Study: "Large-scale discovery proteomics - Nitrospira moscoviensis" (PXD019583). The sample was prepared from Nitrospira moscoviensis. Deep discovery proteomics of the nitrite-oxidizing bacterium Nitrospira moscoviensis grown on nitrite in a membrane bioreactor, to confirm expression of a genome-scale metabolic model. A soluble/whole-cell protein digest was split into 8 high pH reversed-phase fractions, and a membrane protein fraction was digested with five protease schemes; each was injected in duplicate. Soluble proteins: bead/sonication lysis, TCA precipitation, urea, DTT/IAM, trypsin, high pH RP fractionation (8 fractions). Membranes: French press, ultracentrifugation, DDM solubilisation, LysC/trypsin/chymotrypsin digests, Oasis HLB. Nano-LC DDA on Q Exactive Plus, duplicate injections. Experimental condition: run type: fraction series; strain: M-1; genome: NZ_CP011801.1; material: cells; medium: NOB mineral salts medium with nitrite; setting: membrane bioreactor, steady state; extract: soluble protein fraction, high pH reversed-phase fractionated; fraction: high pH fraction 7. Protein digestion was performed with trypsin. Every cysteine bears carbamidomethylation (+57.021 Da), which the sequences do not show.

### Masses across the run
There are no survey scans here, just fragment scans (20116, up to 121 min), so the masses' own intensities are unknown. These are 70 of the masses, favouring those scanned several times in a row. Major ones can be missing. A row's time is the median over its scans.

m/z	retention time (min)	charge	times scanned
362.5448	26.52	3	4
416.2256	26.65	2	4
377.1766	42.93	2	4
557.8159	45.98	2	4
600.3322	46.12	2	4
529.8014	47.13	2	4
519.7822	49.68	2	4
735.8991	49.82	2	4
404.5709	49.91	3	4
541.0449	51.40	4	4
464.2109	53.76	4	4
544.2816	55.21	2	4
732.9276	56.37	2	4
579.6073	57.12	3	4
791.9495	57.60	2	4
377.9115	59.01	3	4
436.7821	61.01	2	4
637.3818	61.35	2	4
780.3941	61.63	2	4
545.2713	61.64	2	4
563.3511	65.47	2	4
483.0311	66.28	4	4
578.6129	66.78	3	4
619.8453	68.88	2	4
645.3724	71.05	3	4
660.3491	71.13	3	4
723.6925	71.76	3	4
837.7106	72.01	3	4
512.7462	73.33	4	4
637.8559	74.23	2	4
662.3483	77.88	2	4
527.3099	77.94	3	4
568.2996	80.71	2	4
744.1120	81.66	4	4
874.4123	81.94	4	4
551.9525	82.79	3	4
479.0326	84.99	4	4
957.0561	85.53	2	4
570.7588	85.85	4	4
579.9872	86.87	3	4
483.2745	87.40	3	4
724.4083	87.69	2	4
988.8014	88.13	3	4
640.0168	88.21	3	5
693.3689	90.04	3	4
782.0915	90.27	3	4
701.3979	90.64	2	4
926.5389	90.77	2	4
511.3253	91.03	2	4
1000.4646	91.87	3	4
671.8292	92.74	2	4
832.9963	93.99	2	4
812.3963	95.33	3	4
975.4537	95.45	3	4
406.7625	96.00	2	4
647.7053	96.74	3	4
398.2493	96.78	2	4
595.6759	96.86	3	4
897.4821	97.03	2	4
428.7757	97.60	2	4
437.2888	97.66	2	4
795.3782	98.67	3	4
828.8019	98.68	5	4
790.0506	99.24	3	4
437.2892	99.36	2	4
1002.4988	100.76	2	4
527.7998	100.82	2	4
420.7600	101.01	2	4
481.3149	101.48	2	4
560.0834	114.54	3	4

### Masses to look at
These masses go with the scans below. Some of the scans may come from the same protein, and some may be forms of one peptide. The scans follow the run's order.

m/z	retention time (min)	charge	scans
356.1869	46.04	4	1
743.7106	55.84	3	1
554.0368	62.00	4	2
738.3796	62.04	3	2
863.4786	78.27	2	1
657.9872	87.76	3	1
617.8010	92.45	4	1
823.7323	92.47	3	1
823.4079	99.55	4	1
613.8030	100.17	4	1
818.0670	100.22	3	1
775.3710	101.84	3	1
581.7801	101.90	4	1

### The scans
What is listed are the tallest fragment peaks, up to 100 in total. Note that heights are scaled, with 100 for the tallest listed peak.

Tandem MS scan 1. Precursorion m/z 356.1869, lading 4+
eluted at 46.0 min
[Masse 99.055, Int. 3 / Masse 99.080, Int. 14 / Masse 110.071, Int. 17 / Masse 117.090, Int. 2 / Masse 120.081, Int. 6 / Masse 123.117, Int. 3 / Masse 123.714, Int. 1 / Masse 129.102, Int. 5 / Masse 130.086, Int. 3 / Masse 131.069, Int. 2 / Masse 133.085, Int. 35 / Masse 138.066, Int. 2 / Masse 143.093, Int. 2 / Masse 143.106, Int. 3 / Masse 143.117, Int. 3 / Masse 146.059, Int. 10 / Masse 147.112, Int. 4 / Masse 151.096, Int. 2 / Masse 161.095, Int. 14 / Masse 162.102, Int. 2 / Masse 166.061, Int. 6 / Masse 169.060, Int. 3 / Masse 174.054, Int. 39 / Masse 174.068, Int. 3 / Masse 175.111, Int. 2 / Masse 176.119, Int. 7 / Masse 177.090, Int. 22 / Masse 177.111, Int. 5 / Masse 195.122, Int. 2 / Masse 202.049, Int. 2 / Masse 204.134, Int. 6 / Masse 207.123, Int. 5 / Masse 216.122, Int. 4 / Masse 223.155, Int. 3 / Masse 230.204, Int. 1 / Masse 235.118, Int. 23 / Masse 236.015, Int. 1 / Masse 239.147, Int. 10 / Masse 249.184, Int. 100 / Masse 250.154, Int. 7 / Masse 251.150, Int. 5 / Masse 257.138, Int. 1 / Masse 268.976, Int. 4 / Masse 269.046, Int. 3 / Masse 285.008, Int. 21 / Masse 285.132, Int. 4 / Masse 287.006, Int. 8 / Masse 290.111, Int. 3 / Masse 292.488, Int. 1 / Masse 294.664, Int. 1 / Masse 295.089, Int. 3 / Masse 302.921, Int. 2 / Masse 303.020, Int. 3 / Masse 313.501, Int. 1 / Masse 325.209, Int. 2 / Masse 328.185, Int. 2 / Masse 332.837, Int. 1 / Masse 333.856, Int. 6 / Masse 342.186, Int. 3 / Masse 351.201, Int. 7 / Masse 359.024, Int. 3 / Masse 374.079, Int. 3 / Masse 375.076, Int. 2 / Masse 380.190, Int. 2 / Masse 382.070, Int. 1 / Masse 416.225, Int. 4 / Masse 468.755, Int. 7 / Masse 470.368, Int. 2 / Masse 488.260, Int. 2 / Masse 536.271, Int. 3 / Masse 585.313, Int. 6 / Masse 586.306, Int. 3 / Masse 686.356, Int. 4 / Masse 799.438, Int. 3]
Explained peaks:
110.071  imm(H)
129.102  y1-H2O
130.086  y1-NH3
147.112  y1
223.155  a2
251.150  b2
586.306  y10(2+)
Peptide: HLAISM[+15.9949]PHRSEK
Certainty: 0.60
Lower-ranked matches: none in contention
From: Uncharacterized protein (NITMOv2_4390, A0A0K2GII9), if the peptide is right

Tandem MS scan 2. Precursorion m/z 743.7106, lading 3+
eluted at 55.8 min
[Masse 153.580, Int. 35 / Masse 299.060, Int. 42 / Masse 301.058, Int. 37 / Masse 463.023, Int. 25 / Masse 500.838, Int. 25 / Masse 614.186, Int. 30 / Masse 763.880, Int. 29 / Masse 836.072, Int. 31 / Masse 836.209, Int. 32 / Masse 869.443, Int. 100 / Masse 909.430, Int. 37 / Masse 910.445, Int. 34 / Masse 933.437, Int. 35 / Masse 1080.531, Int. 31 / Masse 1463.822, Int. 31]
Explained peaks:
869.443  y9-CH4SO
909.430  y18(2+)
933.437  y9
1080.531  y10
Peptide: LAQVGLGGMGHKFPAELSGGM[+15.9949]R
Certainty: 0.60
Lower-ranked matches: none in contention
From: Toluene transporter subunit: ATP-binding component of ABC superfamily (yrbF, A0A0K2G874), if the peptide is right

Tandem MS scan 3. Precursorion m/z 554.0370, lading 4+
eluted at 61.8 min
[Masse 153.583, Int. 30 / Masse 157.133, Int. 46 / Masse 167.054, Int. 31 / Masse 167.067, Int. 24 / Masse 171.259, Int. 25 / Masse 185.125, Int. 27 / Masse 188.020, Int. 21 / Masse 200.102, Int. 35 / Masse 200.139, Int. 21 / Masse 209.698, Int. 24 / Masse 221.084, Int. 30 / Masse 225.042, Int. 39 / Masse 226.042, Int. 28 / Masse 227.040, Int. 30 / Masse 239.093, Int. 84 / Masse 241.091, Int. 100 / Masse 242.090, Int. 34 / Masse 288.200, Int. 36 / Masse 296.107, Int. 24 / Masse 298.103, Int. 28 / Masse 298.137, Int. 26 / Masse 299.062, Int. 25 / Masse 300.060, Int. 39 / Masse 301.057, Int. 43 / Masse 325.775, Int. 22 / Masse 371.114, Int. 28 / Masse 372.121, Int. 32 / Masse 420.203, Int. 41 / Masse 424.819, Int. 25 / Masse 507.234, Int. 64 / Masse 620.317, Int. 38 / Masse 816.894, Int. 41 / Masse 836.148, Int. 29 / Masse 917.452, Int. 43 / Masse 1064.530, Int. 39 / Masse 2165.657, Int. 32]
Explained peaks:
153.583  y2(2+)
157.133  a2
185.125  b2
420.203  y4
507.234  y5
620.317  y6
917.452  y9
1064.530  y10
Peptide: LAQVGLGGMGHKFPAELSGGMR
Certainty: 0.90
Lower-ranked matches: none in contention
From: Toluene transporter subunit: ATP-binding component of ABC superfamily (yrbF, A0A0K2G874)

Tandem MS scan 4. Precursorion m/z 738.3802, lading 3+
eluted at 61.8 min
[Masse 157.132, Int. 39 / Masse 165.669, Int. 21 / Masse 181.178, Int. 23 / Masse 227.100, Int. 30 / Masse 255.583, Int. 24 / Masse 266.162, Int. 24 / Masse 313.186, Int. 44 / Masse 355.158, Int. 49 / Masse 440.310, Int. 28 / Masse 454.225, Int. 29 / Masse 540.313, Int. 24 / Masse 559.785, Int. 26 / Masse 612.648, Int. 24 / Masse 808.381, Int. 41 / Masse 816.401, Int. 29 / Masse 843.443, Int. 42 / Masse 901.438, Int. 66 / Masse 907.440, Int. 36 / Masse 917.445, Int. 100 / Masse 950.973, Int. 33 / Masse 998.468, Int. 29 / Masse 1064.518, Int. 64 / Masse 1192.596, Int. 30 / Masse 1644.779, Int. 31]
Explained peaks:
157.132  a2
313.186  b3
816.401  y16(2+)
901.438  y18(2+)
917.445  y9
950.973  y19(2+)
1064.518  y10
1192.596  y11
Peptide: LAQVGLGGMGHKFPAELSGGMR
Certainty: 0.90
Lower-ranked matches: none in contention
From: Toluene transporter subunit: ATP-binding component of ABC superfamily (yrbF, A0A0K2G874)

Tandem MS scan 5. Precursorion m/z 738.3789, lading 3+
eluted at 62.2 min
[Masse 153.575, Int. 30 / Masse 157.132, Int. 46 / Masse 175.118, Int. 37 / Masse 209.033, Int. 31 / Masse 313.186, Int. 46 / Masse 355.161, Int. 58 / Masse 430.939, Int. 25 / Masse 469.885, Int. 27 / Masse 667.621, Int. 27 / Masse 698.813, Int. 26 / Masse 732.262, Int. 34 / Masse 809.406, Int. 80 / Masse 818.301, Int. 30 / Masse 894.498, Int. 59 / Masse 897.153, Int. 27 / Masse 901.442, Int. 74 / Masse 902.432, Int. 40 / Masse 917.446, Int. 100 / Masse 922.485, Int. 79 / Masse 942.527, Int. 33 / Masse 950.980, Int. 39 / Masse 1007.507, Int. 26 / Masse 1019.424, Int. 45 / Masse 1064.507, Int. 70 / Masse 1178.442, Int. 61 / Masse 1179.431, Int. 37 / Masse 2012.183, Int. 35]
The same precursor as scan 4 and at about the same time. Shared peaks include scan 4's b3, y9, y10, y18(2+) and y19(2+).
Explained peaks:
157.132  a2
175.118  y1
313.186  b3
901.442  y18(2+)
917.446  y9
950.980  y19(2+)
1064.507  y10
Peptide: LAQVGLGGMGHKFPAELSGGMR
Certainty: 0.60
Lower-ranked matches: none in contention
From: Toluene transporter subunit: ATP-binding component of ABC superfamily (yrbF, A0A0K2G874), if the peptide is right
Looks chimeric with: RPCPALGGLICSLCCGEHR (3+), giving b8 809.406, y6 818.301, b9 922.485, y9 1178.442

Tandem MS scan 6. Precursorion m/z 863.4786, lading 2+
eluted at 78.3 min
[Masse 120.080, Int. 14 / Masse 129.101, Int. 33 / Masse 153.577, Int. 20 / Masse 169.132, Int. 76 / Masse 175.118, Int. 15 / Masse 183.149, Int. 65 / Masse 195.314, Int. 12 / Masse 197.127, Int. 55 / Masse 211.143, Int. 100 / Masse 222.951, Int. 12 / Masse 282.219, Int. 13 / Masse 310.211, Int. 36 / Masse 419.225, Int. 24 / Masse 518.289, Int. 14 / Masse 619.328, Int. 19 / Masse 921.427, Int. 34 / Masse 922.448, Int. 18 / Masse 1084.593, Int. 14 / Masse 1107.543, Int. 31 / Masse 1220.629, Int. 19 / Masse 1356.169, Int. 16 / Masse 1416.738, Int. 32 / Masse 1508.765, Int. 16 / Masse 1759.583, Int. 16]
Explained peaks:
129.101  y1-H2O
169.132  int PV-CO
183.149  a2
197.127  int PV
211.143  b2
282.219  a3
310.211  b3
419.225  y5
518.289  y6
1107.543  y12
1220.629  y13
1416.738  y15
Peptide: LPVPVISVGNMTVGGTGK
Certainty: 0.90
Lower-ranked matches: none in contention
From: Tetraacyldisaccharide 4'-kinase (lpxK, A0A0K2GG44)

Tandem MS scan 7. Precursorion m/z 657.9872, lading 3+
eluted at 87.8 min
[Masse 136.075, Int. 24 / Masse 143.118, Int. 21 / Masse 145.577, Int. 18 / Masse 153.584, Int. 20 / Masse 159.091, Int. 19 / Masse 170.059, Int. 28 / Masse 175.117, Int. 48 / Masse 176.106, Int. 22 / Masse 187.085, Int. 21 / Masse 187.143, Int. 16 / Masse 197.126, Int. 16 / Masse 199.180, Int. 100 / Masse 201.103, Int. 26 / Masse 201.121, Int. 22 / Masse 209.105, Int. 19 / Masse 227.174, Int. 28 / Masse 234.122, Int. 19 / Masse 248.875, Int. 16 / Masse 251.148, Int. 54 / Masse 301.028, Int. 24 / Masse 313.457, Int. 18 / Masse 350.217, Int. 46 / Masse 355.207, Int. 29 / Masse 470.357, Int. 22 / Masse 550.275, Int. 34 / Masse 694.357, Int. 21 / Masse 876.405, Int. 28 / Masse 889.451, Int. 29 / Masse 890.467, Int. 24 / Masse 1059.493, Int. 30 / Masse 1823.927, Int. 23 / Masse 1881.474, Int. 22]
Explained peaks: no ion series assigned
Peptide: no reliable match

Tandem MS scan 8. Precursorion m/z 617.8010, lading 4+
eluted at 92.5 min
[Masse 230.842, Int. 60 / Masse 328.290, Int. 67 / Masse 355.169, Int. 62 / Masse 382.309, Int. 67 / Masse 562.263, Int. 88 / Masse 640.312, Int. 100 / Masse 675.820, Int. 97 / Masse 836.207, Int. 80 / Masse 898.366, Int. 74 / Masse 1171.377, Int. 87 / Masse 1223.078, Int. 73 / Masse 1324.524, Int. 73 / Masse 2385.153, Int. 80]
Explained peaks:
562.263  b9(2+)
640.312  b11(2+)
675.820  b12(2+)
Peptide: KM[+15.9949]DTFIHYAVGAAQMAVDDAGLK
Certainty: 0.60
Lower-ranked matches: none in contention
From: 3-oxoacyl-[acyl-carrier-protein] synthase 2 (fabF, A0A0K2G906), if the peptide is right

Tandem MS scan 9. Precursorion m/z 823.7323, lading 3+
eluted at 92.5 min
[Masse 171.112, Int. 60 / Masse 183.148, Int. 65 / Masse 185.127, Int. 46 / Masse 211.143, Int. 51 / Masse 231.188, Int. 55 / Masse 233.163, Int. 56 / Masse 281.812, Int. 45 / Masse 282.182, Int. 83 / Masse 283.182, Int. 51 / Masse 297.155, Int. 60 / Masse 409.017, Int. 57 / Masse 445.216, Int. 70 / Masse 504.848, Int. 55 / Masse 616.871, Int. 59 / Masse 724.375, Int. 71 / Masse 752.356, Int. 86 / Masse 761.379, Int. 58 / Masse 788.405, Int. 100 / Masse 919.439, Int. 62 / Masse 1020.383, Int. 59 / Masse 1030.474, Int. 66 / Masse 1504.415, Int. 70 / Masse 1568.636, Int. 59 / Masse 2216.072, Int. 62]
Explained peaks: no ion series assigned
Peptide: unassigned

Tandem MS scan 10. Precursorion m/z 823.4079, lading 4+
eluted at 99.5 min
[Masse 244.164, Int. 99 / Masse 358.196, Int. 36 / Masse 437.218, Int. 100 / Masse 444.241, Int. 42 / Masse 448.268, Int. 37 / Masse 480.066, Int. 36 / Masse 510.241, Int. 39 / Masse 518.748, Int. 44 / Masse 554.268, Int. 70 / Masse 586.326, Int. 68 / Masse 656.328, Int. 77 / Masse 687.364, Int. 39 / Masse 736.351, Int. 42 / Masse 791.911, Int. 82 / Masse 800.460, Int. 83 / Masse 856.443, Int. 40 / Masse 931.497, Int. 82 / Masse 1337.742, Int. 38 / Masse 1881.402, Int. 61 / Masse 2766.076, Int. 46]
Explained peaks:
244.164  y2
437.218  b7(2+)
444.241  y4
510.241  b8-NH3(2+)
518.748  b8(2+)
554.268  b9(2+)
656.328  y6
856.443  y8
Peptide: KMDTFIHYAVGAAQMAVDDAGLKVTPDEAPK selected as M+1
Certainty: 0.60
Lower-ranked matches: none in contention
From: 3-oxoacyl-[acyl-carrier-protein] synthase 2 (fabF, A0A0K2G906), if the peptide is right

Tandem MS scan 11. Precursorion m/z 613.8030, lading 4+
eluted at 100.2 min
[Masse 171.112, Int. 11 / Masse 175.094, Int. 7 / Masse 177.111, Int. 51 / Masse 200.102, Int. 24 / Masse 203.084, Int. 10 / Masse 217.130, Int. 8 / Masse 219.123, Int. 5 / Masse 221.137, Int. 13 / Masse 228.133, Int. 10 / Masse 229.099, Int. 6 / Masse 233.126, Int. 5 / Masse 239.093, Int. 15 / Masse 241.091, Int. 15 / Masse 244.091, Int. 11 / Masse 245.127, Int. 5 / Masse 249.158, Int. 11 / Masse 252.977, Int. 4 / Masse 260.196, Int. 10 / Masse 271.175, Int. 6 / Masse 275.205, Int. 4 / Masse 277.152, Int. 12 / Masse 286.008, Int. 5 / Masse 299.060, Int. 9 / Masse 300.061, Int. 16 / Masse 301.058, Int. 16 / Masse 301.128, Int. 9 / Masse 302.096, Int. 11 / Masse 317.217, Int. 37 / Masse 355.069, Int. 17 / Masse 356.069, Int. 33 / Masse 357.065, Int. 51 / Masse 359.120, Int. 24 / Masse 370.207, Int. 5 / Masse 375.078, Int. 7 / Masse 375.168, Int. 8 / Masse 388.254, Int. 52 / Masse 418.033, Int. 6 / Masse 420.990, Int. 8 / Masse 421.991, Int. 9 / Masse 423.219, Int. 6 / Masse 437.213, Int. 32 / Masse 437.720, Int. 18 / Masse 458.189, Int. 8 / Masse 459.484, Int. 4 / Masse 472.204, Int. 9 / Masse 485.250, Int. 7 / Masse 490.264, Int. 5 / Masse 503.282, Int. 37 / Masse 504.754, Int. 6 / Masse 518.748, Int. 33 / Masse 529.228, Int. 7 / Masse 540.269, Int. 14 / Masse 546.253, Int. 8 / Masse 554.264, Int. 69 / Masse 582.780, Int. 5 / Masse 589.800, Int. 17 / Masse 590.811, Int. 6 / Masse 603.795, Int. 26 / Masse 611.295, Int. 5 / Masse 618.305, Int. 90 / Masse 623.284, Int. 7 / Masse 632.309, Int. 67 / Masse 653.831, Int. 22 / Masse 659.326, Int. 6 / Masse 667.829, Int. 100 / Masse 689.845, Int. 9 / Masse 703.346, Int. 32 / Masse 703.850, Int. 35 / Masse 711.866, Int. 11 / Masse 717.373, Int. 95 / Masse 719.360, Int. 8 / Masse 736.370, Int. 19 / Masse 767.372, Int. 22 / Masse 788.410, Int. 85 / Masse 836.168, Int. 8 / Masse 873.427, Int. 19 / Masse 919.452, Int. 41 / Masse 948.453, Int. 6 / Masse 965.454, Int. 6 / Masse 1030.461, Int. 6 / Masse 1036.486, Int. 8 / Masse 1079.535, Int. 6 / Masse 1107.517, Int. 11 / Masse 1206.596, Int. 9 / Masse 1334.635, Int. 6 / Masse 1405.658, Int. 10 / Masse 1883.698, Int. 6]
Explained peaks:
171.112  int AV
200.102  int AQ
203.084  int MA
228.133  int AVG
244.091  int DAG
260.196  y2
301.128  int HY
302.096  int DDA
317.217  y3
359.120  int DDAG
375.168  b3
388.254  y4
437.213  b7(2+)
485.250  int IHYA
503.282  y5
518.748  b8(2+)
554.264  b9(2+)
603.795  b10(2+)
618.305  y6
623.284  b5
632.309  b11(2+)
667.829  b12(2+)
703.346  b13(2+)
703.850  b13(2+) isotope
717.373  y7
736.370  b6
767.372  b14(2+)
788.410  y8
873.427  b7
919.452  y9
1036.486  b8
1079.535  a9
1107.517  b9
1206.596  b10
1334.635  b12
Peptide: KMDTFIHYAVGAAQMAVDDAGLK
Certainty: 0.99
Lower-ranked matches: none in contention
From: 3-oxoacyl-[acyl-carrier-protein] synthase 2 (fabF, A0A0K2G906)

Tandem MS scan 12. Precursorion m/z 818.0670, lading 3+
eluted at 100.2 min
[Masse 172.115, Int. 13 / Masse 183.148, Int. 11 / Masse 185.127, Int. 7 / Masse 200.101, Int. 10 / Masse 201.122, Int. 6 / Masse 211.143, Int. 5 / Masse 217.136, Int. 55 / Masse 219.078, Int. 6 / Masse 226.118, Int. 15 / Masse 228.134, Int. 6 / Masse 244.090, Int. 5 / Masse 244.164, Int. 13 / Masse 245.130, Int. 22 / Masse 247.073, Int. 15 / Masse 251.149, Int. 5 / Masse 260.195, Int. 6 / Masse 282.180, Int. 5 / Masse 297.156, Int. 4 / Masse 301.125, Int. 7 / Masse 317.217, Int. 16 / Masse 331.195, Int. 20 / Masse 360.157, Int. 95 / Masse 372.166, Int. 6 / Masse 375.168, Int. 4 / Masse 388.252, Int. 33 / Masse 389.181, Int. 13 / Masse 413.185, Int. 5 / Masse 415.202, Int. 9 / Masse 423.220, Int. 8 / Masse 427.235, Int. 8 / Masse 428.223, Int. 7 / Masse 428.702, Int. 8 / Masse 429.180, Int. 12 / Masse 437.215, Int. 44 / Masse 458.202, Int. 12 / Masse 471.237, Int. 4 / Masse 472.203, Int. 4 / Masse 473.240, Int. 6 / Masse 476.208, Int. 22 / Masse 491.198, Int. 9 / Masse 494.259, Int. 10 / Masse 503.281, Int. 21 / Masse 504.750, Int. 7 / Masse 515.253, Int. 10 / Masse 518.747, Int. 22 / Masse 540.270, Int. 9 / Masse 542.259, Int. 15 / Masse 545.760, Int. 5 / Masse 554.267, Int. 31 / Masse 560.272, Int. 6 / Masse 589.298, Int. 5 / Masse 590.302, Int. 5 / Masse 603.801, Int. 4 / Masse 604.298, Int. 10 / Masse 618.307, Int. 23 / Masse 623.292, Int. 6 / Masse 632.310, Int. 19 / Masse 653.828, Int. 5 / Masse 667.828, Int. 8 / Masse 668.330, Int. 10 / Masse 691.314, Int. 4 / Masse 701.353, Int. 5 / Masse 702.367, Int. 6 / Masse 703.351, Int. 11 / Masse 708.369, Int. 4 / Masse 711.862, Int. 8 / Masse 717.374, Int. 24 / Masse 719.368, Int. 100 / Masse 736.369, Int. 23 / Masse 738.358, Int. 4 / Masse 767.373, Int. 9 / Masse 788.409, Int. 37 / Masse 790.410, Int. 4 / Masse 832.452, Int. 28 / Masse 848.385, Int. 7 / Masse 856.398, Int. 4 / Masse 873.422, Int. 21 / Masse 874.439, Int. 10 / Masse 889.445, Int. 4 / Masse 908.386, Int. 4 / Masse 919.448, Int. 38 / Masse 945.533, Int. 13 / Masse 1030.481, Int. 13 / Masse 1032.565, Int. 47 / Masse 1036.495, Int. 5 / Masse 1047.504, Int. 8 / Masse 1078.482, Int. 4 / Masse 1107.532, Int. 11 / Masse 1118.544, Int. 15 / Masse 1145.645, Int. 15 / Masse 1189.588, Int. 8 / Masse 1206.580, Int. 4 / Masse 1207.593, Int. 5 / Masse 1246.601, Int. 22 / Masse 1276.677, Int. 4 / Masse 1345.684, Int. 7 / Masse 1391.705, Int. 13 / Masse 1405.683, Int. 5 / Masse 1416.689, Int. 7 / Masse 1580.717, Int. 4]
Same neutral mass as scan 11, in a different charge state and at about the same time. Recurring here: that scan's y2, y3, y4, y5, y6, y7, y8 and y9.
Explained peaks:
200.101  int AQ
219.078  int MD-CO
228.134  int AVG
244.090  int DAG
247.073  int MD
251.149  int IH
260.195  y2
301.125  int HY
317.217  y3
372.166  int HYA
375.168  b3
388.252  y4
428.702  b7-NH3(2+)
437.215  b7(2+)
458.202  b4-H2O
476.208  b4
503.281  y5
515.253  y10-H2O(2+)
518.747  b8(2+)
545.760  b9-NH3(2+)
554.267  b9(2+)
603.801  b10(2+)
618.307  y6
623.292  b5
632.310  b11(2+)
667.828  b12(2+)
668.330  b12(2+) isotope
703.351  b13(2+)
708.369  a6
717.374  y7
736.369  b6
767.373  b14(2+)
788.409  y8
856.398  b7-NH3
873.422  b7
919.448  y9
1030.481  y10-NH3
1036.495  b8
1047.504  y10
1107.532  b9
1118.544  y11
1189.588  y12
1206.580  b10
1207.593  b10 isotope
1246.601  y13
1345.684  y14
1405.683  b13
1416.689  y15
Peptide: KMDTFIHYAVGAAQMAVDDAGLK
Certainty: 0.99
Lower-ranked matches: none in contention
From: 3-oxoacyl-[acyl-carrier-protein] synthase 2 (fabF, A0A0K2G906)
Looks chimeric with: MIDMLSLLPQYSPK (2+), giving y2 244.164, b2 245.130, y3 331.195, b3 360.157, b4 491.198, y4 494.259, b6 691.314, y6 719.368, y7 832.452, y8 945.533, y9 1032.565, y10 1145.645

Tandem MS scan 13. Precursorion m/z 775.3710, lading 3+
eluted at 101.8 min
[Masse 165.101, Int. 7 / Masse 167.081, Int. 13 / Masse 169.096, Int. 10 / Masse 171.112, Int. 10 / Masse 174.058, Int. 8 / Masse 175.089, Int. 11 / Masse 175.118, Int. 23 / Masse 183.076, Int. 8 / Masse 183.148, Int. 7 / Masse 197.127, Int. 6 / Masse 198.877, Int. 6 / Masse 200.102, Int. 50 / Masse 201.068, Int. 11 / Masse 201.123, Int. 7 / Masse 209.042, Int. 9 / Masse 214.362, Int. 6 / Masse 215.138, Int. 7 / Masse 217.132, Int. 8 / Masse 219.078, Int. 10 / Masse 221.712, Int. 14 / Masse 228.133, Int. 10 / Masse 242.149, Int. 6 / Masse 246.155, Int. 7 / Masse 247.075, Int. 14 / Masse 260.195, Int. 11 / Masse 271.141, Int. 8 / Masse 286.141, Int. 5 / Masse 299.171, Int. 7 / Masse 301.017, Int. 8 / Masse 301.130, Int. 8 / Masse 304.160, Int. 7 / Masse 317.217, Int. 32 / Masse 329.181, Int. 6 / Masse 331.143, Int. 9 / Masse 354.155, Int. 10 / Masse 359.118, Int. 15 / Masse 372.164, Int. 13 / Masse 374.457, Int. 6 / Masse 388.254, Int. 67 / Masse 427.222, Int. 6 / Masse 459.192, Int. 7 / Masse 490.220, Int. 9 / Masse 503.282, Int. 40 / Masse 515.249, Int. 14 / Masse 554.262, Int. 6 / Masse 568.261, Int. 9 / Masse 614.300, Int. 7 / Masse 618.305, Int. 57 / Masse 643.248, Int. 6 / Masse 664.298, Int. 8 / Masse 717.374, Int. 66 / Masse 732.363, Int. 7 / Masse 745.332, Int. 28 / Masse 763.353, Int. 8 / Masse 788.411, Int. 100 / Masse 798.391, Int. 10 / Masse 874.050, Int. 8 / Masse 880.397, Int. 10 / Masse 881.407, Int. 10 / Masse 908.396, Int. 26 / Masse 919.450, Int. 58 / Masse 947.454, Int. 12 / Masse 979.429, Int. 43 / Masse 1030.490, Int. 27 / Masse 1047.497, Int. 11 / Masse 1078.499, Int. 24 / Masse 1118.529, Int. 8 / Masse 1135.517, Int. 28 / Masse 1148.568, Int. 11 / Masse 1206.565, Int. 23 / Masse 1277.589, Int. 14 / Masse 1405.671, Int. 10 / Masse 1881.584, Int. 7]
Against scan 12, this peptide measures about 128.09 Da lighter. The peaks in common include scan 12's y4, y5, y6, y7, y8, y9, y10 and y11. Shifted by that mass, divided by the ion's charge: that scan's b3 to 247.075 (b2 here), b7 to 745.332 (b6 here), b8 to 908.396 (b7 here), b9 to 979.429 (b8 here), b9(2+) to 490.220 (b8(2+) here).
Explained peaks:
171.112  int AV
200.102  int AQ
219.078  a2
228.133  int AVG
242.149  int AGL
247.075  b2
260.195  y2
271.141  int AAQ
299.171  int AVGA
301.130  int HY
317.217  y3
331.143  int AQM
359.118  int DDAG
372.164  int HYA
388.254  y4
490.220  b8(2+)
503.282  y5
515.249  y10-H2O(2+)
568.261  b10(2+)
618.305  y6
717.374  y7
745.332  b6
788.411  y8
880.397  a7
881.407  a7 isotope
908.396  b7
919.450  y9
979.429  b8
1030.490  y10-NH3
1047.497  y10
1078.499  b9
1118.529  y11
1135.517  b10
1206.565  b11
1277.589  b12
1405.671  b13
Peptide: MDTFIHYAVGAAQMAVDDAGLK
Certainty: 0.99
Lower-ranked matches: none in contention
From: 3-oxoacyl-[acyl-carrier-protein] synthase 2 (fabF, A0A0K2G906)

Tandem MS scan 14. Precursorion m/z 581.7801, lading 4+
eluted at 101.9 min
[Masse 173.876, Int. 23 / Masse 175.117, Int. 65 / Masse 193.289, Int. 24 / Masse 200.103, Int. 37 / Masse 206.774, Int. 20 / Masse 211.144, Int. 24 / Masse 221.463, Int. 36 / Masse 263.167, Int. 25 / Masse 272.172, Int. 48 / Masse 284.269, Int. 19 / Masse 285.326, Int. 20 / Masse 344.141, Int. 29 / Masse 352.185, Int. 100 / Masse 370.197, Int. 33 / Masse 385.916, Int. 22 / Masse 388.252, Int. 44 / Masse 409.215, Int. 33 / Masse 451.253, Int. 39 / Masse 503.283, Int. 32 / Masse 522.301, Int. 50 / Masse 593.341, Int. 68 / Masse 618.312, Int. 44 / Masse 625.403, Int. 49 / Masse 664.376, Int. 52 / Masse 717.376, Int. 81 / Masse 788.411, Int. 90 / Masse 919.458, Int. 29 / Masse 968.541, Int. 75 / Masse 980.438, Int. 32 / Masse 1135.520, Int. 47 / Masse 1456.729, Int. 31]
Same neutral mass as scan 13, at another charge and at about the same time. Shared peaks include scan 13's b10, y4, y5, y6, y7, y8 and y9.
Explained peaks:
200.103  int GAA
388.252  y4
503.283  y5
618.312  y6
717.376  y7
788.411  y8
919.458  y9
1135.520  b10
Peptide: MDTFIHYAVGAAQMAVDDAGLK
Certainty: 0.90
Lower-ranked matches: none in contention
From: 3-oxoacyl-[acyl-carrier-protein] synthase 2 (fabF, A0A0K2G906)
Looks chimeric with: KGVVQILDDLAALAYR (3+), giving y1 175.117, y3 409.215, y4 522.301, y5 593.341, b6 625.403, y6 664.376, b9 968.541

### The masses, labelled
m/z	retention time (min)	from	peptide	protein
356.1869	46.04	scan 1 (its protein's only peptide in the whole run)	HLAISM[+15.9949]PHRSEK (uncertain)	Uncharacterized protein (A0A0K2GII9), if the peptide is right (rests on one peptide)
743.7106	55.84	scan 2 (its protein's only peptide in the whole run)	LAQVGLGGMGHKFPAELSGGM[+15.9949]R (uncertain)	yrbF, if the peptide is right (rests on one peptide)
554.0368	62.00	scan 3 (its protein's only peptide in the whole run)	LAQVGLGGMGHKFPAELSGGMR	yrbF (rests on one peptide)
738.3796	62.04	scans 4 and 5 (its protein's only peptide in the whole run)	LAQVGLGGMGHKFPAELSGGMR	yrbF (rests on one peptide)
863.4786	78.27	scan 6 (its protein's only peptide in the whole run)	LPVPVISVGNMTVGGTGK	lpxK (rests on one peptide)
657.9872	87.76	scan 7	no label	-
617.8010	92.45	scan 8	KM[+15.9949]DTFIHYAVGAAQMAVDDAGLK (uncertain)	fabF, if the peptide is right
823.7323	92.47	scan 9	no label	-
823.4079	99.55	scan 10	KMDTFIHYAVGAAQMAVDDAGLKVTPDEAPK selected as M+1 (uncertain)	fabF, if the peptide is right
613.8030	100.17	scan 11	KMDTFIHYAVGAAQMAVDDAGLK	fabF
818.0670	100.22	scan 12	KMDTFIHYAVGAAQMAVDDAGLK	fabF
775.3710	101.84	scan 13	MDTFIHYAVGAAQMAVDDAGLK	fabF
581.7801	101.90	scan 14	MDTFIHYAVGAAQMAVDDAGLK	fabF

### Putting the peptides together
- Scans 11, 12, 13 and 14: 2 peptides of 3-oxoacyl-[acyl-carrier-protein] synthase 2 (fabF, A0A0K2G906). These scans cover residues 73-95 of its 416 residues. Scans 8 and 10 may belong here too.